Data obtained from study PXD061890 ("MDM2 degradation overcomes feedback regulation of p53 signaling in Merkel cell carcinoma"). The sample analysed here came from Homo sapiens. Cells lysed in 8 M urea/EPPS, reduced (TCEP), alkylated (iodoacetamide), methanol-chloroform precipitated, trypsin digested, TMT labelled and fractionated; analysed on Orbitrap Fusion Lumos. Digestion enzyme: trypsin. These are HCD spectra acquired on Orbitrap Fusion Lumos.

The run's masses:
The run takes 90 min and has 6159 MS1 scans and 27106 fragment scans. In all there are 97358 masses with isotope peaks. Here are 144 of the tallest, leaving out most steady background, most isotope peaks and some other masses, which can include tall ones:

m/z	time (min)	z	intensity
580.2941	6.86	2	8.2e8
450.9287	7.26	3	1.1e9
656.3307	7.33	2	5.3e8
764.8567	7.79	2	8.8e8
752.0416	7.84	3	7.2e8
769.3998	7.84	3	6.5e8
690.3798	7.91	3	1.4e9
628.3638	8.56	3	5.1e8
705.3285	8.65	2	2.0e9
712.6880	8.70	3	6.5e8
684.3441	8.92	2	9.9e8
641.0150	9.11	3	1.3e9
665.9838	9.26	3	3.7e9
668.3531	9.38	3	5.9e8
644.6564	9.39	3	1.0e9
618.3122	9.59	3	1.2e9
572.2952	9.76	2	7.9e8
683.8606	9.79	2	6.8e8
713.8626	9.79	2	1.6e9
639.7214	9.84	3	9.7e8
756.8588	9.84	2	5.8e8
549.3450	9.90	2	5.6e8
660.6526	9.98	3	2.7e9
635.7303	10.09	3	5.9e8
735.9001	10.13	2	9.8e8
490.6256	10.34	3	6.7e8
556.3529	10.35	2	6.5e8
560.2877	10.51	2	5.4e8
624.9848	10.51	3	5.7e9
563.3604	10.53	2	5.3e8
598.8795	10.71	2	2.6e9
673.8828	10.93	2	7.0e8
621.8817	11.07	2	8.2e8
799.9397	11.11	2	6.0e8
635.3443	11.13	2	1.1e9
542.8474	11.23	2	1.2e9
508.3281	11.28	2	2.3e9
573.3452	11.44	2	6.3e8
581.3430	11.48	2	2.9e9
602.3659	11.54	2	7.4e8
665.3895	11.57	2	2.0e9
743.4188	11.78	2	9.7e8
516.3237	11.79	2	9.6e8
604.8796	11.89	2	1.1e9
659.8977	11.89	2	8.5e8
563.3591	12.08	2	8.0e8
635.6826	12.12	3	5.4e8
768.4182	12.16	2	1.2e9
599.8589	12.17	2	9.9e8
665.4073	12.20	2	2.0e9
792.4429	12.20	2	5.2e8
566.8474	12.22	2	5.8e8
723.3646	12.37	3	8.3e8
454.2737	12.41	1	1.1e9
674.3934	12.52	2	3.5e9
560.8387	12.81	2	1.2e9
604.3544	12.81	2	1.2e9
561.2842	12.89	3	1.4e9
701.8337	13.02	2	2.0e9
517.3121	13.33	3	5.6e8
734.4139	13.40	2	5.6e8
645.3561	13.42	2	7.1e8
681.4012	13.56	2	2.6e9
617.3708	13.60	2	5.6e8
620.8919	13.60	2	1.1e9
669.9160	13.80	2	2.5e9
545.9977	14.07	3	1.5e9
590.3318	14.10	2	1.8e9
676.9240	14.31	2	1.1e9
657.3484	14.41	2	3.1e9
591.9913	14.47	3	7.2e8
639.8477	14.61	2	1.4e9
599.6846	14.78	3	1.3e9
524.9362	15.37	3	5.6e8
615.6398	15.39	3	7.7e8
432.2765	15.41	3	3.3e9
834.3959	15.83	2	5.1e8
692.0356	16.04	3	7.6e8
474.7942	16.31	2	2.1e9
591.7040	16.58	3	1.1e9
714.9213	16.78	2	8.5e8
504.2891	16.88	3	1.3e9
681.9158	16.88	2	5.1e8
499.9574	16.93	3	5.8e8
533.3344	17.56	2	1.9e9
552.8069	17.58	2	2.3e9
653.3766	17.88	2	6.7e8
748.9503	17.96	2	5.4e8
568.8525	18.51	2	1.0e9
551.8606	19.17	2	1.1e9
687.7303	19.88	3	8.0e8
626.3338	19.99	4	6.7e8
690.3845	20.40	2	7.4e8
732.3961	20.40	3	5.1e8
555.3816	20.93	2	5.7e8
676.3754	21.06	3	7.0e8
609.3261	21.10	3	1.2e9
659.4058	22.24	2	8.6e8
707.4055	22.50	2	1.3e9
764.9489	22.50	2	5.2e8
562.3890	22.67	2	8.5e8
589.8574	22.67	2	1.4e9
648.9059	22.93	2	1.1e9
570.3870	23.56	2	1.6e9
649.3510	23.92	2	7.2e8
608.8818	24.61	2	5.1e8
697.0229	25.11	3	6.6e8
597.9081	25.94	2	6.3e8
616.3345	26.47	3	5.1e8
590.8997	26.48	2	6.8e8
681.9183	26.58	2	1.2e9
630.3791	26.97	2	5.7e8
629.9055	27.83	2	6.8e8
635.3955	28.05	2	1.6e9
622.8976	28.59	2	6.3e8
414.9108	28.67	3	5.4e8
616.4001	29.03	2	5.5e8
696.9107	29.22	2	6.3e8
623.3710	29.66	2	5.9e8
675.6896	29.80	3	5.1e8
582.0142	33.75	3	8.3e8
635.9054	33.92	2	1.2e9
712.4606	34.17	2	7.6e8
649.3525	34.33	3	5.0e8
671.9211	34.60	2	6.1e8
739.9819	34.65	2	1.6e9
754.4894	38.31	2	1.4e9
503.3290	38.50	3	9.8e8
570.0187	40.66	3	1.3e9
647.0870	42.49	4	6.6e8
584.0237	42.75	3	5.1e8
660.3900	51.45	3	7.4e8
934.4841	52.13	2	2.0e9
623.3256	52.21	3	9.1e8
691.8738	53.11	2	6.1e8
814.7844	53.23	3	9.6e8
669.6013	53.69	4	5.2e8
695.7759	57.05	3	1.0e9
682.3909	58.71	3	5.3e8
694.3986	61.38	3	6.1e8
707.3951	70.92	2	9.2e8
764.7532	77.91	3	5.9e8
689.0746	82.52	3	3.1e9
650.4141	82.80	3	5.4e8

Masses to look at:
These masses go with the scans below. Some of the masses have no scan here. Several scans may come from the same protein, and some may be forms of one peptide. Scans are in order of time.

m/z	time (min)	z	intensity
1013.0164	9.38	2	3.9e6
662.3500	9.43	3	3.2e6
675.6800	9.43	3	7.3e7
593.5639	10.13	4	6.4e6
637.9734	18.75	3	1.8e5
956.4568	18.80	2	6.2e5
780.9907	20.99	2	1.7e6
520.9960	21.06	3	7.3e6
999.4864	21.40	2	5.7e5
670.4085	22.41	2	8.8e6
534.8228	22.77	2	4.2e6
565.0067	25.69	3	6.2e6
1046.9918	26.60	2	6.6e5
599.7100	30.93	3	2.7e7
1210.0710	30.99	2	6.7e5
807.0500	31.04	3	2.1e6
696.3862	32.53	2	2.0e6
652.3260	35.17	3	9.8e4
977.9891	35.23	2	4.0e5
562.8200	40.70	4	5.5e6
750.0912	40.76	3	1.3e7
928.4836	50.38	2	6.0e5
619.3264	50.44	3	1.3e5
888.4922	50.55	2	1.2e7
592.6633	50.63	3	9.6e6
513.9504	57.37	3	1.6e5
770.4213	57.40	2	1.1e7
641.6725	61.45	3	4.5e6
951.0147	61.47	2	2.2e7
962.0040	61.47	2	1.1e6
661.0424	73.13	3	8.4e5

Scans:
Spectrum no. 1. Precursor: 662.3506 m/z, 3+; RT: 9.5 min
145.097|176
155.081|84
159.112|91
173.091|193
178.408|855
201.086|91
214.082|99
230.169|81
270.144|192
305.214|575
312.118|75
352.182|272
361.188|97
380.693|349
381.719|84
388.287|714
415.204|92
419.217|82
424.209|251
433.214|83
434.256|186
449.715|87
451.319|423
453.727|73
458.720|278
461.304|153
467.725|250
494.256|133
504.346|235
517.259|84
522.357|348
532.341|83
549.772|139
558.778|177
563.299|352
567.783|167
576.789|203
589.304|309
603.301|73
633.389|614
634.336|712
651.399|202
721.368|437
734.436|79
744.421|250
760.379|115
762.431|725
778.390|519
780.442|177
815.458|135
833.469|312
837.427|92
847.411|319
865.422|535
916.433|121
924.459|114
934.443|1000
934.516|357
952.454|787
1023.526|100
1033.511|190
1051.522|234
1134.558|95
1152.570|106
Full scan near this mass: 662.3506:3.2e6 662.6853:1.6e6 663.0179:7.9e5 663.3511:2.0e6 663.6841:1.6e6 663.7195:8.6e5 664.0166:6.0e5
Annotation: 451.319 y1+ +K(tmtpro), 522.357 y2+ +A, 651.399 y3+ +E, 762.431 y4+ +E(-h2o), 381.719 y4++, 833.469 y5+ +A, 934.516 y6+ +T, 434.256 b1+ +(tmtpro)-E, 563.299 b2+ +E, 634.336 b3+ +A, 721.368 b4+ +S, 778.390 b5+ +G, 865.422 b6+ +S, 952.454 b7+ +S, 1051.522 b8+ +V, 1152.570 b9+ +T, 504.346 y2-H2O+, 633.389 y3-H2O+, 744.421 y4-H2O+, 815.458 y5-H2O+, 760.379 b5-H2O+, 847.411 b6-H2O+, 934.443 b7-H2O+, 1033.511 b8-H2O+, 1134.558 b9-H2O+, 837.427 a6+, 924.459 a7+, 1023.526 a8+, 145.097 int TA-CO, 155.081 int TA-H2O, 173.091 int TA, 201.086 int EA, 312.118 int AE(-h2o)E, 305.214 intact tag
Leading candidate: (tmtpro)-EEASGSSVTAE(-h2o)EAK(tmtpro), probability 0.70; or (tmtpro)-EEASGSSVTAEE(-h2o)AK(tmtpro), probability 0.20
Positional isomers that this scan does not fully resolve.
From: X-ray repair cross-complementing protein 5 (XRCC5, P13010)

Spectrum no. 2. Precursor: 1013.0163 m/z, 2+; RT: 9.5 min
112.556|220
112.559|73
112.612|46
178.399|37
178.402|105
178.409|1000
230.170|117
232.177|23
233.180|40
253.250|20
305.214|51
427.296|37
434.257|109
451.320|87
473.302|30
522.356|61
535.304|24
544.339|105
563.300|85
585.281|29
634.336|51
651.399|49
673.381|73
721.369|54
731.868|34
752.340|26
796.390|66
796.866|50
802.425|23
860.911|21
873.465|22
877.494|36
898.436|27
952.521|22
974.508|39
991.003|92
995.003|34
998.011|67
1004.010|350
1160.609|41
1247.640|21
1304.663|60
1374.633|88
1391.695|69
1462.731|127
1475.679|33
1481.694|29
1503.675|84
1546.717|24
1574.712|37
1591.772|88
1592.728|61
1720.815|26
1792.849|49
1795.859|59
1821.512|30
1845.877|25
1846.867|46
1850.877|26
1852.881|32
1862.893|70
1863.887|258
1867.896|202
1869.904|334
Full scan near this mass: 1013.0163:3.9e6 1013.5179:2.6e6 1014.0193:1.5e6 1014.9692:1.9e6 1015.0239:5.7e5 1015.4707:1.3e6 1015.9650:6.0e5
Annotation: 451.320 y1+ +K(tmtpro), 522.356 y2+ +A, 651.399 y3+ +E, 802.425 y4+ +E(na), 873.465 y5+ +A, 974.508 y6+ +T, 1160.609 y8+ +SV, 1247.640 y9+ +S, 1304.663 y10+ +G, 1391.695 y11+ +S, 1462.731 y12+ +A, 731.868 y12++, 1591.772 y13+ +E, 796.390 y13++, 434.257 b1+ +(tmtpro)-E, 563.300 b2+ +E, 634.336 b3+ +A, 721.369 b4+ +S, 1374.633 b11+, 1503.675 b12+ +E, 1574.712 b13+ +A, 535.304 a2+, 1475.679 a12+, 1546.717 a13+, 1004.010 precursor-H2O++, 305.214 intact tag
Leading candidate: (tmtpro)-EEASGSSVTAEEAK(tmtpro) with a sodium ion in place of a proton (+21.982 Da); the site is not settled, probability 0.90
From: X-ray repair cross-complementing protein 5 (XRCC5, P13010)

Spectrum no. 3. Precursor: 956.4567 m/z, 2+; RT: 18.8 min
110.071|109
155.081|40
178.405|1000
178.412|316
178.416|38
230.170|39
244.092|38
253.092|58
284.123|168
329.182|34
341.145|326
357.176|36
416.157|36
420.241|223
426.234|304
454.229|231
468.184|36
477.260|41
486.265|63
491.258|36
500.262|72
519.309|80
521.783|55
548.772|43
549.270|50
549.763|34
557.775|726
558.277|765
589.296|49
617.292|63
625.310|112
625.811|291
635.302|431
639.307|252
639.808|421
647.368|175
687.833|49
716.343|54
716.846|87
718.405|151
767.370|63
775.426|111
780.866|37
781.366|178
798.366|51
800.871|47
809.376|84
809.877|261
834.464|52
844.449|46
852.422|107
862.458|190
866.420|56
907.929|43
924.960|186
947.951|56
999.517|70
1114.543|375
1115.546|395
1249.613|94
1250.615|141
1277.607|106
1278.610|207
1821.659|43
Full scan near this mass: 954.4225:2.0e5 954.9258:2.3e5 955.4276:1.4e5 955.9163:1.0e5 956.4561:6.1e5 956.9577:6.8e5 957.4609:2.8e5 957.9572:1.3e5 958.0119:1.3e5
Annotation: 635.302 y6+, 798.366 y7+ +Y, 420.241 b1+ +(tmtpro)-D, 519.309 b2+ +V, 647.368 b3+ +Q, 718.405 b4+ +A, 775.426 b5+ +G, 862.458 b6+ +S, 999.517 b7+ +H, 500.262 b7++, 1114.543 b8+ +D, 557.775 b8++, 1277.607 b9+ +Y, 639.307 b9++, 687.833 b10++ +P, 716.343 b11++ +G, 780.866 b12++ +E, 809.376 b13++ +G, 617.292 y6-H2O+, 844.449 b6-H2O+, 491.258 b7-H2O++, 548.772 b8-H2O++, 834.464 a6+, 1249.613 a9+, 244.092 int GEG, 284.123 int PGE, 341.145 int PGEG, 357.176 int GEGI, 416.157 int HDY, 454.229 int PGEGI, 110.071 imm(H), 549.270 b8-H2O++ isotope, 558.277 b8++ isotope, 716.846 b11++ isotope, 1115.546 b8+ isotope, 1250.615 a9+ isotope
Leading candidate: (tmtpro)-DVQAGSHDYPGEGIY, probability 0.99
From: Protein TMED8 (TMED8, Q6PL24)

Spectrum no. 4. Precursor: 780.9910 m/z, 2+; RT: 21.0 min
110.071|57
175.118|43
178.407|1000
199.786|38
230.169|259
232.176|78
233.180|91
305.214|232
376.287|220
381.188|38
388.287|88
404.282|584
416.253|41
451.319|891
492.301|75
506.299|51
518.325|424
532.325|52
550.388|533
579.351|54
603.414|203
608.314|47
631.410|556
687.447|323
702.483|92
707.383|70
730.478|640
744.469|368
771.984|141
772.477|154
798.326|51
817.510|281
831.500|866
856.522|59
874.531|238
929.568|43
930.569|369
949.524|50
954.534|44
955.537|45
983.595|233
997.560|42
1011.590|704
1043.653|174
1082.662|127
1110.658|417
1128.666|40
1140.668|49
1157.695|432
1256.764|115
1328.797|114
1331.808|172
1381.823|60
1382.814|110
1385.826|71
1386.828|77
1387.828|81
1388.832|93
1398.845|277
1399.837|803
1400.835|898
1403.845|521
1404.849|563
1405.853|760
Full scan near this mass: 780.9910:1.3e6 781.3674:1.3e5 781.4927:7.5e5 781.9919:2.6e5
Annotation: 451.319 y1+ +K(tmtpro), 550.388 y2+ +V, 687.447 y3+ +H, 744.469 y4+ +G, 831.500 y5+ +S, 416.253 y5++, 930.569 y6+ +V, 1043.653 y7+ +L, 1157.695 y8+ +N, 579.351 y8++, 404.282 b1+ +(tmtpro)-V, 518.325 b2+ +N, 631.410 b3+ +L, 730.478 b4+ +V, 817.510 b5+ +S, 874.531 b6+ +G, 1011.590 b7+ +H, 506.299 b7++, 1110.658 b8+ +V, 1140.668 y8-NH3+, 856.522 b6-H2O+, 376.287 a1+, 603.414 a3+, 702.483 a4+, 983.595 a7+, 1082.662 a8+, 771.984 precursor-H2O++, 772.477 precursor-NH3++, 381.188 int VSGH, 110.071 imm(H), 305.214 intact tag
Leading candidate: (tmtpro)-VNLVSGHVK(tmtpro), probability 0.99
From: DDB1- and CUL4-associated factor 7 (DCAF7, P61962)

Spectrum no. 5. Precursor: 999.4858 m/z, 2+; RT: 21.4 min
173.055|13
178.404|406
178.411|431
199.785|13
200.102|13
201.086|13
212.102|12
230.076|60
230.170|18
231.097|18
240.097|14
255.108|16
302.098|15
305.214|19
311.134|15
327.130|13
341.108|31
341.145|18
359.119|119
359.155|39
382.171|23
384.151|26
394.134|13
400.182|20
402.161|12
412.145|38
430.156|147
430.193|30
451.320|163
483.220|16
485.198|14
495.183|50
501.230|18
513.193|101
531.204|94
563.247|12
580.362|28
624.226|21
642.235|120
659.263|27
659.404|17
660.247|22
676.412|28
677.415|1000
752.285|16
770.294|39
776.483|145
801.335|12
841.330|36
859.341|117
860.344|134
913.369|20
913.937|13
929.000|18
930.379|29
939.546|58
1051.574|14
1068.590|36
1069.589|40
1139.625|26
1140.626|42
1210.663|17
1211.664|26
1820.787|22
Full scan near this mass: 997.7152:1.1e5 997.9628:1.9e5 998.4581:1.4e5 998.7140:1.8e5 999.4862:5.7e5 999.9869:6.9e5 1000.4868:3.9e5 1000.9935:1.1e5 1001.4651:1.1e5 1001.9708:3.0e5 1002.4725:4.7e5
Annotation: 451.320 y1+ +K(tmtpro), 580.362 y2+ +E, 677.415 y3+ +P, 776.483 y4+ +V, 939.546 y5+ +Y, 1068.590 y6+ +E, 1139.625 y7+ +A, 1210.663 y8+ +A, 302.098 b3+ +(ac)-SGD, 359.119 b4+ +G, 430.156 b5+ +A, 531.204 b6+ +T, 660.247 b7+ +E, 859.341 b9+ +QA, 930.379 b10+ +A, 659.404 y3-H2O+, 341.108 b4-H2O+, 412.145 b5-H2O+, 513.193 b6-H2O+, 642.235 b7-H2O+, 770.294 b8-H2O+, 841.330 b9-H2O+, 402.161 a5+, 173.055 int GD, 200.102 int QA, 201.086 int AE, 230.076 int GDG, 231.097 int TE, 341.145 int TEQ-H2O, 359.155 int TEQ, 400.182 int EQAA, 430.193 int ATEQ, 305.214 intact tag, 1069.589 y6+ isotope
Leading candidate: (ac)-SGDGATEQAAEYVPEK(tmtpro), probability 0.99
From: Cleavage stimulation factor subunit 3 (CSTF3, Q12996)

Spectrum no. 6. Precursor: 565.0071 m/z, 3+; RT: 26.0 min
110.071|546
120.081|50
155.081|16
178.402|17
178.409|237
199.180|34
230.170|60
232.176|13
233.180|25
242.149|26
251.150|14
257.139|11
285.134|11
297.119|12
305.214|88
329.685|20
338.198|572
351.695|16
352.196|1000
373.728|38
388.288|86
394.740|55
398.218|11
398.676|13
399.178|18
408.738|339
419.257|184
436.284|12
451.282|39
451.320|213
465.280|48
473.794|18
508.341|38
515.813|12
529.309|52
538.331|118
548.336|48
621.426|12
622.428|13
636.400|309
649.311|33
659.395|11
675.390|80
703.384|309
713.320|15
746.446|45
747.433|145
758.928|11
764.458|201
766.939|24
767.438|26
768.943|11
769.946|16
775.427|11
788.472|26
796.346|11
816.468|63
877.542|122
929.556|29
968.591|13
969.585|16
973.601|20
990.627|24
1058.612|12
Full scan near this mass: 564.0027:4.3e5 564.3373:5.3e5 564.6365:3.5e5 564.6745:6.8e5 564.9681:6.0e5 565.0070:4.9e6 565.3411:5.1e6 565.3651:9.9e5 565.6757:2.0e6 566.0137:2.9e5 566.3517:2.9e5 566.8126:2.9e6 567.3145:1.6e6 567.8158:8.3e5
Annotation: 451.320 y1+ +K(tmtpro), 636.400 y3+ +AN, 764.458 y4+ +Q, 877.542 y5+ +I, 990.627 y6+ +L, 419.257 b1+ +(tmtpro)-N, 703.384 b3+ +FH, 352.196 b3++, 816.468 b4+ +L, 408.738 b4++, 929.556 b5+ +I, 465.280 b5++, 529.309 b6++ +Q, 548.336 y2-NH3+, 746.446 y4-H2O+, 747.433 y4-NH3+, 973.601 y6-NH3+, 538.331 a2+, 675.390 a3+, 788.472 a4+, 242.149 int IQ, 251.150 int HL, 257.139 int FH-CO, 285.134 int FH, 398.218 int FHL, 110.071 imm(H), 120.081 imm(F), 305.214 intact tag
Leading candidate: (tmtpro)-NFHLIQANK(tmtpro), probability 0.99
From: Mesoderm induction early response protein 2 (MIER2, Q8N344)

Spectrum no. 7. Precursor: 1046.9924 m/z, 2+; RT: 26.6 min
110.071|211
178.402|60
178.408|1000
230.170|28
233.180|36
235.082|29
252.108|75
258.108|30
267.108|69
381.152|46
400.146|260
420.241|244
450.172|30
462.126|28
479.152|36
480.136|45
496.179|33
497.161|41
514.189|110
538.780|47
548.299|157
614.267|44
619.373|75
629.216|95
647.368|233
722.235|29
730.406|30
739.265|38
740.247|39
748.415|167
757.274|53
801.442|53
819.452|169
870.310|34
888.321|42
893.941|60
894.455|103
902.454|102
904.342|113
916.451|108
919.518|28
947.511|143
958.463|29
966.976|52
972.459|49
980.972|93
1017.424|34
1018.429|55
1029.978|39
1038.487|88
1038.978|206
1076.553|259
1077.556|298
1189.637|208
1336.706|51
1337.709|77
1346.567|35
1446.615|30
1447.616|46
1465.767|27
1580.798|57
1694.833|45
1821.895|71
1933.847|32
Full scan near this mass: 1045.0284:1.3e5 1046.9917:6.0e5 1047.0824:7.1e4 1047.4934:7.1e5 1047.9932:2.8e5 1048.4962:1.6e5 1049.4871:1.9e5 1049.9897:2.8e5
Annotation: 400.146 y3+ +HED, 514.189 y4+ +N, 629.216 y5+ +D, 757.274 y6+ +Q, 904.342 y7+ +F, 1017.424 y8+ +I, 1446.615 y12+, 420.241 b1+ +(tmtpro)-D, 548.299 b2+ +Q, 647.368 b3+ +V, 748.415 b4+ +T, 819.452 b5+ +A, 947.511 b6+ +Q, 1076.553 b7+ +E, 1189.637 b8+ +I, 1336.706 b9+ +F, 496.179 y4-H2O+, 497.161 y4-NH3+, 739.265 y6-H2O+, 740.247 y6-NH3+, 730.406 b4-H2O+, 801.442 b5-H2O+, 619.373 a3+, 919.518 a6+, 252.108 int NH, 258.108 int QE, 267.108 int HE, 381.152 int NHE, 110.071 imm(H), 1077.556 b7+ isotope, 1337.709 b9+ isotope, 1447.616 y12+ isotope
Leading candidate: (tmtpro)-DQVTAQEIFQDNHED, probability 0.99
From: X-ray repair cross-complementing protein 5 (XRCC5, P13010)

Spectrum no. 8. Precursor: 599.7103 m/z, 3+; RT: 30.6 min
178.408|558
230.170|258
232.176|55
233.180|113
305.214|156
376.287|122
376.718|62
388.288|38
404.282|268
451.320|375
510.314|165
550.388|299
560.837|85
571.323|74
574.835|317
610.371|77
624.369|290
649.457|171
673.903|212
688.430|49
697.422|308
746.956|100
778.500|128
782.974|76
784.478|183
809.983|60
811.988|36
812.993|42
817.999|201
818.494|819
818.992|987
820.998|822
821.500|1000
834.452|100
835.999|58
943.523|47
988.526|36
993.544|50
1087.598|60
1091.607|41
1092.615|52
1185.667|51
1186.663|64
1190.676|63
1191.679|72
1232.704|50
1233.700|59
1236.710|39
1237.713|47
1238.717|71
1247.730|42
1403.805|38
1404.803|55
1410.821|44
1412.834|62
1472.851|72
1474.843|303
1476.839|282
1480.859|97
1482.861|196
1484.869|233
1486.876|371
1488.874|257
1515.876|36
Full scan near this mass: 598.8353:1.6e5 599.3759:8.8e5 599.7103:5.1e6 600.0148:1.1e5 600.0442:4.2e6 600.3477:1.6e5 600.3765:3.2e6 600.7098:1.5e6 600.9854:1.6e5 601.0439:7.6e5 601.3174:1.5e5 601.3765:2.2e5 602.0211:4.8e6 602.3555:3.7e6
Annotation: none made
Leading candidate: no confident match

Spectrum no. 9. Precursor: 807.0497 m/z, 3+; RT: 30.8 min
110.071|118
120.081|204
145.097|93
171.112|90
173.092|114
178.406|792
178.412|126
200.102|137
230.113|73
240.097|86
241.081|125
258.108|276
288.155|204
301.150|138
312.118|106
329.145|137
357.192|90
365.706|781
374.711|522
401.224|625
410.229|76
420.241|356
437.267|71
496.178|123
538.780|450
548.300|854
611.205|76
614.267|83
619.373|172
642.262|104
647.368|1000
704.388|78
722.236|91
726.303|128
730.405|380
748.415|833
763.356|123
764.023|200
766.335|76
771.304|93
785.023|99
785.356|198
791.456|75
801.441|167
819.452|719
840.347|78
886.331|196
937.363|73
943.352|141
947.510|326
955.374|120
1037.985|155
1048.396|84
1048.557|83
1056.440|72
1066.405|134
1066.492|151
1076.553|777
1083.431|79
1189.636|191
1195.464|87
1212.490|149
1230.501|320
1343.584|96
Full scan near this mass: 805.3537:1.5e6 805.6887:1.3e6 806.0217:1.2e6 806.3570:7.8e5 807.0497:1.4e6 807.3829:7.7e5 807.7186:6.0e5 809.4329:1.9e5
Compared with scan 7, this peptide measures about 326.16 Da heavier. Shared peaks include scan 7's b1+, b2+, b3+, b4+, b5+, b6+, b7+ and b8+. Shifted by that mass: that scan's y3+ to 726.303 (y7+ here), y4+ to 840.347 (y8+ here), y5+ to 955.374 (y9+ here), y6+ to 1083.431 (y10+ here), y7+ to 1230.501 (y11+ here).
Annotation: 288.155 y3+ +PTA, 726.303 y7+, 840.347 y8+ +N, 955.374 y9+ +D, 1083.431 y10+ +Q, 1230.501 y11+ +F, 1343.584 y12+ +I, 420.241 b1+ +(tmtpro)-D, 548.300 b2+ +Q, 647.368 b3+ +V, 748.415 b4+ +T, 819.452 b5+ +A, 947.510 b6+ +Q, 1076.553 b7+ +E, 1189.636 b8+ +I, 1037.985 b15++, 1066.492 b16++ +G, 173.092 y2-H2O+, 937.363 y9-H2O+, 1066.405 y10-NH3+, 1212.490 y11-H2O+, 730.405 b4-H2O+, 801.441 b5-H2O+, 619.373 a3+, 791.456 a5+, 1048.557 a7+, 200.102 int AQ, 230.113 int QE-CO, 240.097 int QE-H2O, 258.108 int QE, 301.150 int TAQ, 329.145 int AQE, 496.178 int DNHE, 110.071 imm(H), 120.081 imm(F)
Leading candidate: (tmtpro)-DQVTAQEIFQDNHEDGPTA, probability 0.99
From: X-ray repair cross-complementing protein 5 (XRCC5, P13010)

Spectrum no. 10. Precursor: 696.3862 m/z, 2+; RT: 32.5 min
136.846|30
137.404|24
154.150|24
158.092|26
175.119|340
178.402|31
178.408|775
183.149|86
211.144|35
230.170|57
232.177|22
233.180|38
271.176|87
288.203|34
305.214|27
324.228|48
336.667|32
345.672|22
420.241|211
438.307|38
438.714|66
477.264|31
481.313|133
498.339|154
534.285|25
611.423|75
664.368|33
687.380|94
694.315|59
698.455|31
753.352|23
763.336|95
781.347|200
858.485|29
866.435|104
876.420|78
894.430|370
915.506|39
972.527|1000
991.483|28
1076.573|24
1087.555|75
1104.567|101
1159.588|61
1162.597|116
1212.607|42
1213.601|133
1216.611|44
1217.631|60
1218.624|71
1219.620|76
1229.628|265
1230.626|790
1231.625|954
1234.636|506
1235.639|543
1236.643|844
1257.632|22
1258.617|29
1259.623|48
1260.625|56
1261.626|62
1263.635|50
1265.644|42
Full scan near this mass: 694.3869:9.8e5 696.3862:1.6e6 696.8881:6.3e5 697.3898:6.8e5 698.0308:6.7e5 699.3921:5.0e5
Annotation: 175.119 y1+ +R, 288.203 y2+ +L, 498.339 y4+ +PI, 611.423 y5+ +L, 698.455 y6+ +S, 858.485 y7+ +C(cam), 915.506 y8+ +G, 972.527 y9+ +G, 420.241 b1+ +(tmtpro)-D, 477.264 b2+ +G, 534.285 b3+ +G, 694.315 b4+ +C(cam), 781.347 b5+ +S, 894.430 b6+ +L, 991.483 b7+ +P, 1104.567 b8+ +I, 158.092 y1-NH3+, 271.176 y2-NH3+, 481.313 y4-NH3+, 763.336 b5-H2O+, 876.420 b6-H2O+, 753.352 a5+, 866.435 a6+, 1076.573 a8+, 687.380 precursor-H2O++, 324.228 int LPI, 305.214 intact tag
Leading candidate: (tmtpro)-DGGC(cam)SLPILR, probability 0.99
From: Latent-transforming growth factor beta-binding protein 4 (LTBP4, Q8N2S1)

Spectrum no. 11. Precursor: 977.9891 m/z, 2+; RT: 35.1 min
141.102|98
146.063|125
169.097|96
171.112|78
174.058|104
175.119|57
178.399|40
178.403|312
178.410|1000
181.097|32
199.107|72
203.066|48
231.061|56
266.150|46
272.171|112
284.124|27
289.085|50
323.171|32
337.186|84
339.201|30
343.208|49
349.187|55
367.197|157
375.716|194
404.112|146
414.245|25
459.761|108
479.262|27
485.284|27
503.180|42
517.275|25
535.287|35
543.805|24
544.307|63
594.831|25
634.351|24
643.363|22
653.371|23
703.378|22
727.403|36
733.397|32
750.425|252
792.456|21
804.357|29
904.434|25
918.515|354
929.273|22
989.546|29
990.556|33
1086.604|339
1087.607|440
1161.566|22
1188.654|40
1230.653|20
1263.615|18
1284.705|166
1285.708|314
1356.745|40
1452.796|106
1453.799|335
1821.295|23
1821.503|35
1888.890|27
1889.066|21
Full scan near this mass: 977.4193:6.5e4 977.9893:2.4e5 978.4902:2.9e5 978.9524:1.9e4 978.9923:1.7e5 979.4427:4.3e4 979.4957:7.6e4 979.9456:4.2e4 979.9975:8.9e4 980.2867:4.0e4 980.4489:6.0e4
Annotation: 175.119 y1+ +R, 272.171 y2+ +P, 343.208 y3+ +A, 414.245 y4+ +A, 485.284 y5+ +A, 653.371 y7+ +PA, 750.425 y8+ +P, 918.515 y10+ +PA, 459.761 y10++, 989.546 y11+ +A, 1086.604 y12+ +P, 543.805 y12++, 1284.705 y14+ +PT, 1452.796 y16+ +PA, 174.058 b1+ +(ac)-M, 289.085 b2+ +D, 404.112 b3+ +D, 503.180 b4+ +V, 733.397 y8-NH3+, 535.287 y12-NH3++, 146.063 a1+, 266.150 int PAP, 337.186 int PAPA, 367.197 int PAPT, 479.262 int PPAAAA, 990.556 y11+ isotope, 1087.607 y12+ isotope
Leading candidate: (ac)-MDDVPAPTPAPAPPAAAAPR, probability 0.99
From: Flt3-interacting zinc finger protein 1 (FIZ1, Q96SL8)

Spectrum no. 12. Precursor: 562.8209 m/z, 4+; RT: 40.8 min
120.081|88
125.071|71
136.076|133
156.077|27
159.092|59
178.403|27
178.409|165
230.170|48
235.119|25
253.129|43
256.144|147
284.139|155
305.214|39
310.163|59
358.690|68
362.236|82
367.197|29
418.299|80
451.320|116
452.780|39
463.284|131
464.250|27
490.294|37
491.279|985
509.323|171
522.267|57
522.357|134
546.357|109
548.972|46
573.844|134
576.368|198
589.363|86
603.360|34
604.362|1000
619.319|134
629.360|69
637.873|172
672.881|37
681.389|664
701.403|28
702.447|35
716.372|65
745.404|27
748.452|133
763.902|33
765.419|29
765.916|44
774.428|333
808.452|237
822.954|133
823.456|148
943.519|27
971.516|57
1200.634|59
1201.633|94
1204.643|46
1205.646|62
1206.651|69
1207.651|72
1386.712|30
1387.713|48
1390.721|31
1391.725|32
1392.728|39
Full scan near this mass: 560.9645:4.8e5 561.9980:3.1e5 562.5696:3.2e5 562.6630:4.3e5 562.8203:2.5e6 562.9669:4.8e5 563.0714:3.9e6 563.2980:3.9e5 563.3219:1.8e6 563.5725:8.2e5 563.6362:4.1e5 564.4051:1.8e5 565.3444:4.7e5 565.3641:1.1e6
Annotation: 451.320 y1+ +K(tmtpro), 522.357 y2+ +A, 748.452 y4+ +PE, 452.780 y5++ +R, 509.323 y6++ +L, 573.844 y7++ +E, 637.873 y8++ +Q, 681.389 y9++ +S, 774.428 y10++ +W, 822.954 y11++ +P, 548.972 y11+++, 362.236 b1+ +(tmtpro)-G, 491.279 b2+ +E, 604.362 b3+ +I, 629.360 y8-NH3++, 672.881 y9-NH3++, 765.419 y10-H2O++, 765.916 y10-NH3++, 463.284 a2+, 576.368 a3+, 256.144 int PW-CO, 284.139 int PW, 159.092 imm(W), 305.214 intact tag, 823.456 y11++ isotope
Leading candidate: (tmtpro)-GEIPWSQELRPEAK(tmtpro), probability 0.99
From: 3-phosphoinositide-dependent protein kinase 1 (PDPK1, O15530)

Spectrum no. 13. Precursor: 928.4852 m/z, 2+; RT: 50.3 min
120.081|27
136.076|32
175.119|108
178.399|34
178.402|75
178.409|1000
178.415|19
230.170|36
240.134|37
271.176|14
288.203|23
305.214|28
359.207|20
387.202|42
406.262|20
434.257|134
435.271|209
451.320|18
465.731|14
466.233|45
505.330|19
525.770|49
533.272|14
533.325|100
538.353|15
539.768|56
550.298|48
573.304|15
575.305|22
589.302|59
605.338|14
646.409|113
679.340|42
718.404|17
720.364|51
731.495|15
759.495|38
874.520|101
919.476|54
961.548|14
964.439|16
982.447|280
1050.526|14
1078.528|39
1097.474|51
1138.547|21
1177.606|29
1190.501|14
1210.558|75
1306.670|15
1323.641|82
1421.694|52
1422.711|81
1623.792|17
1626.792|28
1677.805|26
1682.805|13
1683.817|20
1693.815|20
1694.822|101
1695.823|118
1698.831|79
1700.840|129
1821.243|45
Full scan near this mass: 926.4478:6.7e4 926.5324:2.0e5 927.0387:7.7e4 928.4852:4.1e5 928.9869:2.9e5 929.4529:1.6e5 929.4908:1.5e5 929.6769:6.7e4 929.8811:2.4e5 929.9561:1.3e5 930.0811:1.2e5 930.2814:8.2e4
Annotation: 175.119 y1+ +R, 288.203 y2+ +I, 435.271 y3+ +F, 550.298 y4+ +D, 679.340 y5+ +E, 982.447 y8+ +SSE, 1097.474 y9+ +D, 1210.558 y10+ +L, 1323.641 y11+ +I, 1422.711 y12+ +V, 434.257 b1+ +(tmtpro)-E, 533.325 b2+ +V, 646.409 b3+ +I, 759.495 b4+ +L, 874.520 b5+ +D, 961.548 b6+ +S, 1306.670 b9+ +SEE, 1421.694 b10+ +D, 271.176 y2-NH3+, 533.272 y4-NH3+, 964.439 y8-H2O+, 406.262 a1+, 505.330 a2+, 731.495 a4+, 919.476 precursor-H2O++, 120.081 imm(F), 305.214 intact tag
Leading candidate: (tmtpro)-EVILDSSEEDFIR, probability 0.99
From: 1-phosphatidylinositol 3-phosphate 5-kinase (PIKFYVE, Q9Y2I7)

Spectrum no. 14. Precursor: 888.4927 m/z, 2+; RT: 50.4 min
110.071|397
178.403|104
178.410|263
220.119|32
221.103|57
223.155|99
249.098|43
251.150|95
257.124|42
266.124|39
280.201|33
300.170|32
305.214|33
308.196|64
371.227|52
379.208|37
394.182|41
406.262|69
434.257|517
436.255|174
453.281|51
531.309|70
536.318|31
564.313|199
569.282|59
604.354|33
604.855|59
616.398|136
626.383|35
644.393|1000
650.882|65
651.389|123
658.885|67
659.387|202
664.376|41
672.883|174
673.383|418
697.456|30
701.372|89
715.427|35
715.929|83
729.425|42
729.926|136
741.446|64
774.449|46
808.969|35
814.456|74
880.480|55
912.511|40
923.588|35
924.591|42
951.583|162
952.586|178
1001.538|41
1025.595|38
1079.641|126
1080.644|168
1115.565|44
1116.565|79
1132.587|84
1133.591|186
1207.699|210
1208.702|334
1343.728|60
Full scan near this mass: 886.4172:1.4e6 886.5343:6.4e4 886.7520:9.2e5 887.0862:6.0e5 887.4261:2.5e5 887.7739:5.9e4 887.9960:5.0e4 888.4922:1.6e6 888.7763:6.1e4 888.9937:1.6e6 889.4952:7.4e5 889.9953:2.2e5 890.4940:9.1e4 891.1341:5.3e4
Annotation: 569.282 y4+, 1132.587 y9+, 434.257 b1+ +(tmtpro)-E, 531.309 b2+ +P, 644.393 b3+ +L, 741.446 b4+ +P, 951.583 b6+ +PI, 1079.641 b7+ +Q, 1207.699 b8+ +Q, 672.883 b9++ +H, 729.425 b10++ +I, 1115.565 y9-NH3+, 626.383 b3-H2O+, 664.376 b9-NH3++, 406.262 a1+, 616.398 a3+, 923.588 a6+, 223.155 int HI-CO, 251.150 int HI, 257.124 int QQ, 266.124 int QH, 300.170 int IW, 308.196 int PLP, 379.208 int QHI, 394.182 int QQH, 436.255 int PPIQ, 564.313 int PPIQQ, 701.372 int PPIQQH, 110.071 imm(H), 305.214 intact tag, 952.586 b6+ isotope, 1080.644 b7+ isotope
Leading candidate: (tmtpro)-EPLPPIQQHIWN, probability 0.99
From: X-ray repair cross-complementing protein 5 (XRCC5, P13010)

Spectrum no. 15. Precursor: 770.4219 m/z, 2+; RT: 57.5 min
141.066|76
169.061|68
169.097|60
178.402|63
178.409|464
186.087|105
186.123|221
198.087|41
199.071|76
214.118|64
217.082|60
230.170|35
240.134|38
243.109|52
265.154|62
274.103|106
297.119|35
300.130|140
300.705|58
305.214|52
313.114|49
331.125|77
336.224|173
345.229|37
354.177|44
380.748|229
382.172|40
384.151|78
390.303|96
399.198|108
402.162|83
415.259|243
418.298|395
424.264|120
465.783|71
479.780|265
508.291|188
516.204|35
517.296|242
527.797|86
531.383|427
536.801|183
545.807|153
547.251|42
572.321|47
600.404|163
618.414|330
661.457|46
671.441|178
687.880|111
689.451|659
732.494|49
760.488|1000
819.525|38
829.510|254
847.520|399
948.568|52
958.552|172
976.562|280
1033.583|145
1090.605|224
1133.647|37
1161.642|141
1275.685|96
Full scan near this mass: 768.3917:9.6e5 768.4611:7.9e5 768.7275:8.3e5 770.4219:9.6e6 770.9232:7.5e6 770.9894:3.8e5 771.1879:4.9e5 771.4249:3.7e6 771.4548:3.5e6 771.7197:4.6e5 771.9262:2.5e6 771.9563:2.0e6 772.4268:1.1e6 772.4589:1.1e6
Annotation: 265.154 y2+ +VF, 418.298 b1+ +(tmtpro)-I, 531.383 b2+ +I, 618.414 b3+ +S, 689.451 b4+ +A, 760.488 b5+ +A, 847.520 b6+ +S, 976.562 b7+ +E, 1033.583 b8+ +G, 1090.605 b9+ +G, 1161.642 b10+ +A, 1275.685 b11+ +N, 547.251 y6-NH3+, 600.404 b3-H2O+, 671.441 b4-H2O+, 829.510 b6-H2O+, 958.552 b7-H2O+, 390.303 a1+, 661.457 a4+, 732.494 a5+, 819.525 a6+, 948.568 a7+, 1133.647 a10+, 186.087 int AN, 186.123 int NV-CO, 199.071 int SE-H2O, 214.118 int NV, 217.082 int SE, 243.109 int GAN, 274.103 int SEG, 300.130 int GGAN, 331.125 int SEGG, 305.214 intact tag
Leading candidate: (tmtpro)-IISAASEGGANVF, probability 0.99
From: Aspartate--tRNA ligase, cytoplasmic (DARS1, P14868)

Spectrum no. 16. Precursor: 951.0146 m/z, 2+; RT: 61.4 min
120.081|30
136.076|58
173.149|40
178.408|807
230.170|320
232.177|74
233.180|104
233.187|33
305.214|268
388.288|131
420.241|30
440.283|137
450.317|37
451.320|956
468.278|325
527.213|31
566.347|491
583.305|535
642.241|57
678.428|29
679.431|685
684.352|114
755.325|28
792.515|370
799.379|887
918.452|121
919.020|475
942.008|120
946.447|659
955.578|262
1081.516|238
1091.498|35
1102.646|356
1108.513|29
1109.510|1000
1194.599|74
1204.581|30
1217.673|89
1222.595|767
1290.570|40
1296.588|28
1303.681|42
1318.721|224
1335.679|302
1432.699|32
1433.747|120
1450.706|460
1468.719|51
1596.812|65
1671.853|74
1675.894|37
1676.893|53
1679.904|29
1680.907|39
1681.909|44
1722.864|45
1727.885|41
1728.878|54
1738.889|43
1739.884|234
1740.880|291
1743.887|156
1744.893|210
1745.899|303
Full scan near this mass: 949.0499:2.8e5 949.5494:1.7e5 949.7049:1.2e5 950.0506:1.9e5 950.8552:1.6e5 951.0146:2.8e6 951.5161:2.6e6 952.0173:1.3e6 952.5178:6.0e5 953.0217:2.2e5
Annotation: 451.320 y1+ +K(tmtpro), 566.347 y2+ +D, 679.431 y3+ +L, 792.515 y4+ +I, 955.578 y5+ +Y, 1102.646 y6+ +F, 1217.673 y7+ +D, 1318.721 y8+ +T, 1433.747 y9+ +D, 468.278 b1+ +(tmtpro)-Y, 583.305 b2+ +D, 684.352 b3+ +T, 799.379 b4+ +D, 946.447 b5+ +F, 1109.510 b6+ +Y, 1222.595 b7+ +I, 1335.679 b8+ +L, 1450.706 b9+ +D, 1091.498 b6-H2O+, 1204.581 b7-H2O+, 1432.699 b9-H2O+, 440.283 a1+, 918.452 a5+, 1081.516 a6+, 1194.599 a7+, 942.008 precursor-H2O++, 527.213 int TDFY, 120.081 imm(F), 136.076 imm(Y), 305.214 intact tag
Leading candidate: (tmtpro)-YDTDFYILDK(tmtpro), probability 0.99
From: Aspartate--tRNA ligase, cytoplasmic (DARS1, P14868)

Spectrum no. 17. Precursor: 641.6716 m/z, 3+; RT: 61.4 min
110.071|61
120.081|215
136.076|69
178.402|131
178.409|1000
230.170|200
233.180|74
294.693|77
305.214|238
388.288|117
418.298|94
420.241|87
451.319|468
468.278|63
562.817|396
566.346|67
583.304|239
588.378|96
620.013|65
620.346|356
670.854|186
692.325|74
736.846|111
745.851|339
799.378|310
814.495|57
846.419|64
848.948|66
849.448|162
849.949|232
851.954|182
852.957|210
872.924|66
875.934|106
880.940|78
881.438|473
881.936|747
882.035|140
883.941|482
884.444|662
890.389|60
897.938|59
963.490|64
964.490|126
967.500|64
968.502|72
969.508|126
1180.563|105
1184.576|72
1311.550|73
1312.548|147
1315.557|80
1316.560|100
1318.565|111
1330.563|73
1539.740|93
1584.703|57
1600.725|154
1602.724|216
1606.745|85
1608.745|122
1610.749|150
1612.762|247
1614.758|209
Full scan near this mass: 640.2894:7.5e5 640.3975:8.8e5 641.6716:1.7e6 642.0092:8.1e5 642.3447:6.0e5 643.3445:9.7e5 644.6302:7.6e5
Against scan 16, the neutral mass is about 21.98 Da heavier. Recurring here: that scan's b1+, b2+, b4+ and y1+. Moved by the same mass: scan 16's y4+ to 814.495.
Annotation: 451.319 y1+ +K(tmtpro), 814.495 y4+ +ILD(na), 562.817 y6++ +FY, 670.854 y8++ +TD, 468.278 b1+ +(tmtpro)-Y, 583.304 b2+ +D, 799.378 b4+ +TD, 120.081 imm(F), 136.076 imm(Y), 305.214 intact tag
Leading candidate: (tmtpro)-YDTDFYILDK(tmtpro) and a sodium ion in place of a proton (+21.982 Da), position not fixed by the fragments, probability 0.90
From: Aspartate--tRNA ligase, cytoplasmic (DARS1, P14868)

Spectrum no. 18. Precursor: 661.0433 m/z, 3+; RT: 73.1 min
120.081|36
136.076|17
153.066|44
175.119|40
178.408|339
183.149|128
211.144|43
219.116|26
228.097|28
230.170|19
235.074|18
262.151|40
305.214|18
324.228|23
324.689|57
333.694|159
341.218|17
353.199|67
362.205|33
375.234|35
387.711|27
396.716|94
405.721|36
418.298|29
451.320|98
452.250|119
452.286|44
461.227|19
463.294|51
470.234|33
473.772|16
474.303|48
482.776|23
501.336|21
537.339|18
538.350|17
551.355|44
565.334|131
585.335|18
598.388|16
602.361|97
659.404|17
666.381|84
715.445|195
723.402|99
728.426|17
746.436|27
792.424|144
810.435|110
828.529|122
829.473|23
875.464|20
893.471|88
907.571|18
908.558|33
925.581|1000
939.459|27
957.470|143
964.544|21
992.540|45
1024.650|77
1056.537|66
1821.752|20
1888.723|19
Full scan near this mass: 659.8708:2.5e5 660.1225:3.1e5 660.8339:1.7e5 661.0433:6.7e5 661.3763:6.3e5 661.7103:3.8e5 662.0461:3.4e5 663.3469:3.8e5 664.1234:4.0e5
Annotation: 175.119 y1+ +R, 262.151 y2+ +S, 375.234 y3+ +I, 474.303 y4+ +V, 602.361 y5+ +Q, 715.445 y6+ +L, 828.529 y7+ +L, 925.581 y8+ +P, 463.294 y8++, 1024.650 y9+ +V, 452.250 b1+ +(tmtpro)-M(ox), 565.334 b2+ +I, 666.381 b3+ +T, 723.402 b4+ +G, 810.435 b5+ +S, 957.470 b6+ +M(ox), 1056.537 b7+ +V, 585.335 y5-NH3+, 907.571 y8-H2O+, 908.558 y8-NH3+, 501.336 b2-CH4SO+, 659.404 b4-CH4SO+, 746.436 b5-CH4SO+, 792.424 b5-H2O+, 893.471 b6-CH4SO+, 939.459 b6-H2O+, 992.540 b7-CH4SO+, 537.339 a2+, 183.149 int PL-CO, 211.144 int PL, 235.074 int SM(ox), 324.228 int PLL, 341.218 int LQV, 452.286 int PLLQ, 551.355 int PLLQV, 305.214 intact tag
Leading candidate: (tmtpro)-M(ox)ITGSM(ox)VPLLQVISR, probability 0.99
From: Ubiquitin-protein ligase E3C (UBE3C, Q15386)

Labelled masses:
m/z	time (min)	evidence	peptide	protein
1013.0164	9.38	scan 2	(tmtpro)-EEASGSSVTAEEAK(tmtpro) and a sodium ion in place of a proton (+21.982 Da), position not fixed by the fragments	XRCC5
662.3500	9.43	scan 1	(tmtpro)-EEASGSSVTAE(-h2o)EAK(tmtpro) (site uncertain)	XRCC5
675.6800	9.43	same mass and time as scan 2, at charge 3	(tmtpro)-EEASGSSVTAEEAK(tmtpro) and a sodium ion in place of a proton (+21.982 Da), position not fixed by the fragments	XRCC5
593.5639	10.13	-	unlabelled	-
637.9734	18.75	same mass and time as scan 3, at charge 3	(tmtpro)-DVQAGSHDYPGEGIY	TMED8
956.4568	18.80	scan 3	(tmtpro)-DVQAGSHDYPGEGIY	TMED8
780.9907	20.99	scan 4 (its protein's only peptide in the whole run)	(tmtpro)-VNLVSGHVK(tmtpro)	DCAF7 (rests on one peptide)
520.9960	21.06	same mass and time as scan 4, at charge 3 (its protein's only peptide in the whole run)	(tmtpro)-VNLVSGHVK(tmtpro)	DCAF7 (rests on one peptide)
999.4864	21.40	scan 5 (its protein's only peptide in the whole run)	(ac)-SGDGATEQAAEYVPEK(tmtpro)	CSTF3 (rests on one peptide)
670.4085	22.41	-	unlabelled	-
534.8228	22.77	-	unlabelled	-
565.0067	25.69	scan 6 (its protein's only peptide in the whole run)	(tmtpro)-NFHLIQANK(tmtpro)	MIER2 (rests on one peptide)
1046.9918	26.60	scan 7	(tmtpro)-DQVTAQEIFQDNHED	XRCC5
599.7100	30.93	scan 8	unlabelled	-
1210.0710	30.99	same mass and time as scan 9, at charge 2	(tmtpro)-DQVTAQEIFQDNHEDGPTA	XRCC5
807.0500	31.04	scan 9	(tmtpro)-DQVTAQEIFQDNHEDGPTA	XRCC5
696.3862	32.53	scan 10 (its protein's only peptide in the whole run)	(tmtpro)-DGGC(cam)SLPILR	LTBP4 (rests on one peptide)
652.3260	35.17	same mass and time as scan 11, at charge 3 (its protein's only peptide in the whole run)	(ac)-MDDVPAPTPAPAPPAAAAPR	FIZ1 (rests on one peptide)
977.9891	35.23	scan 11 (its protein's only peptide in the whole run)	(ac)-MDDVPAPTPAPAPPAAAAPR	FIZ1 (rests on one peptide)
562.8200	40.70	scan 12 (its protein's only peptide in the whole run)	(tmtpro)-GEIPWSQELRPEAK(tmtpro)	PDPK1 (rests on one peptide)
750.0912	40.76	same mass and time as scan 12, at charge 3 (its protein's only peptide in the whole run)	(tmtpro)-GEIPWSQELRPEAK(tmtpro)	PDPK1 (rests on one peptide)
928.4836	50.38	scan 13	(tmtpro)-EVILDSSEEDFIR	PIKFYVE
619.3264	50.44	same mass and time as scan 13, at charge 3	(tmtpro)-EVILDSSEEDFIR	PIKFYVE
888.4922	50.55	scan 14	(tmtpro)-EPLPPIQQHIWN	XRCC5
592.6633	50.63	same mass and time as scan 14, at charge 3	(tmtpro)-EPLPPIQQHIWN	XRCC5
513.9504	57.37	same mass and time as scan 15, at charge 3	(tmtpro)-IISAASEGGANVF	DARS1
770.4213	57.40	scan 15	(tmtpro)-IISAASEGGANVF	DARS1
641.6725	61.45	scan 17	(tmtpro)-YDTDFYILDK(tmtpro) with a sodium ion in place of a proton (+21.982 Da); the site is not settled	DARS1
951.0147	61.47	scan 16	(tmtpro)-YDTDFYILDK(tmtpro)	DARS1
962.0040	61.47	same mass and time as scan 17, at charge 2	(tmtpro)-YDTDFYILDK(tmtpro), carrying a sodium ion in place of a proton (+21.982 Da) at an undetermined site	DARS1
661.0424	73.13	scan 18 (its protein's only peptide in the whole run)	(tmtpro)-M(ox)ITGSM(ox)VPLLQVISR	UBE3C (rests on one peptide)

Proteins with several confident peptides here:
- Scans 1, 2, 7, 9 and 14: 4 peptides of X-ray repair cross-complementing protein 5 (XRCC5, P13010). These scans cover residues 503-514, 546-564 and 689-702 of its 732 residues.
- Scans 15, 16 and 17: 2 peptides of Aspartate--tRNA ligase, cytoplasmic (DARS1, P14868). These scans cover residues 223-235 and 384-393 of its 501 residues.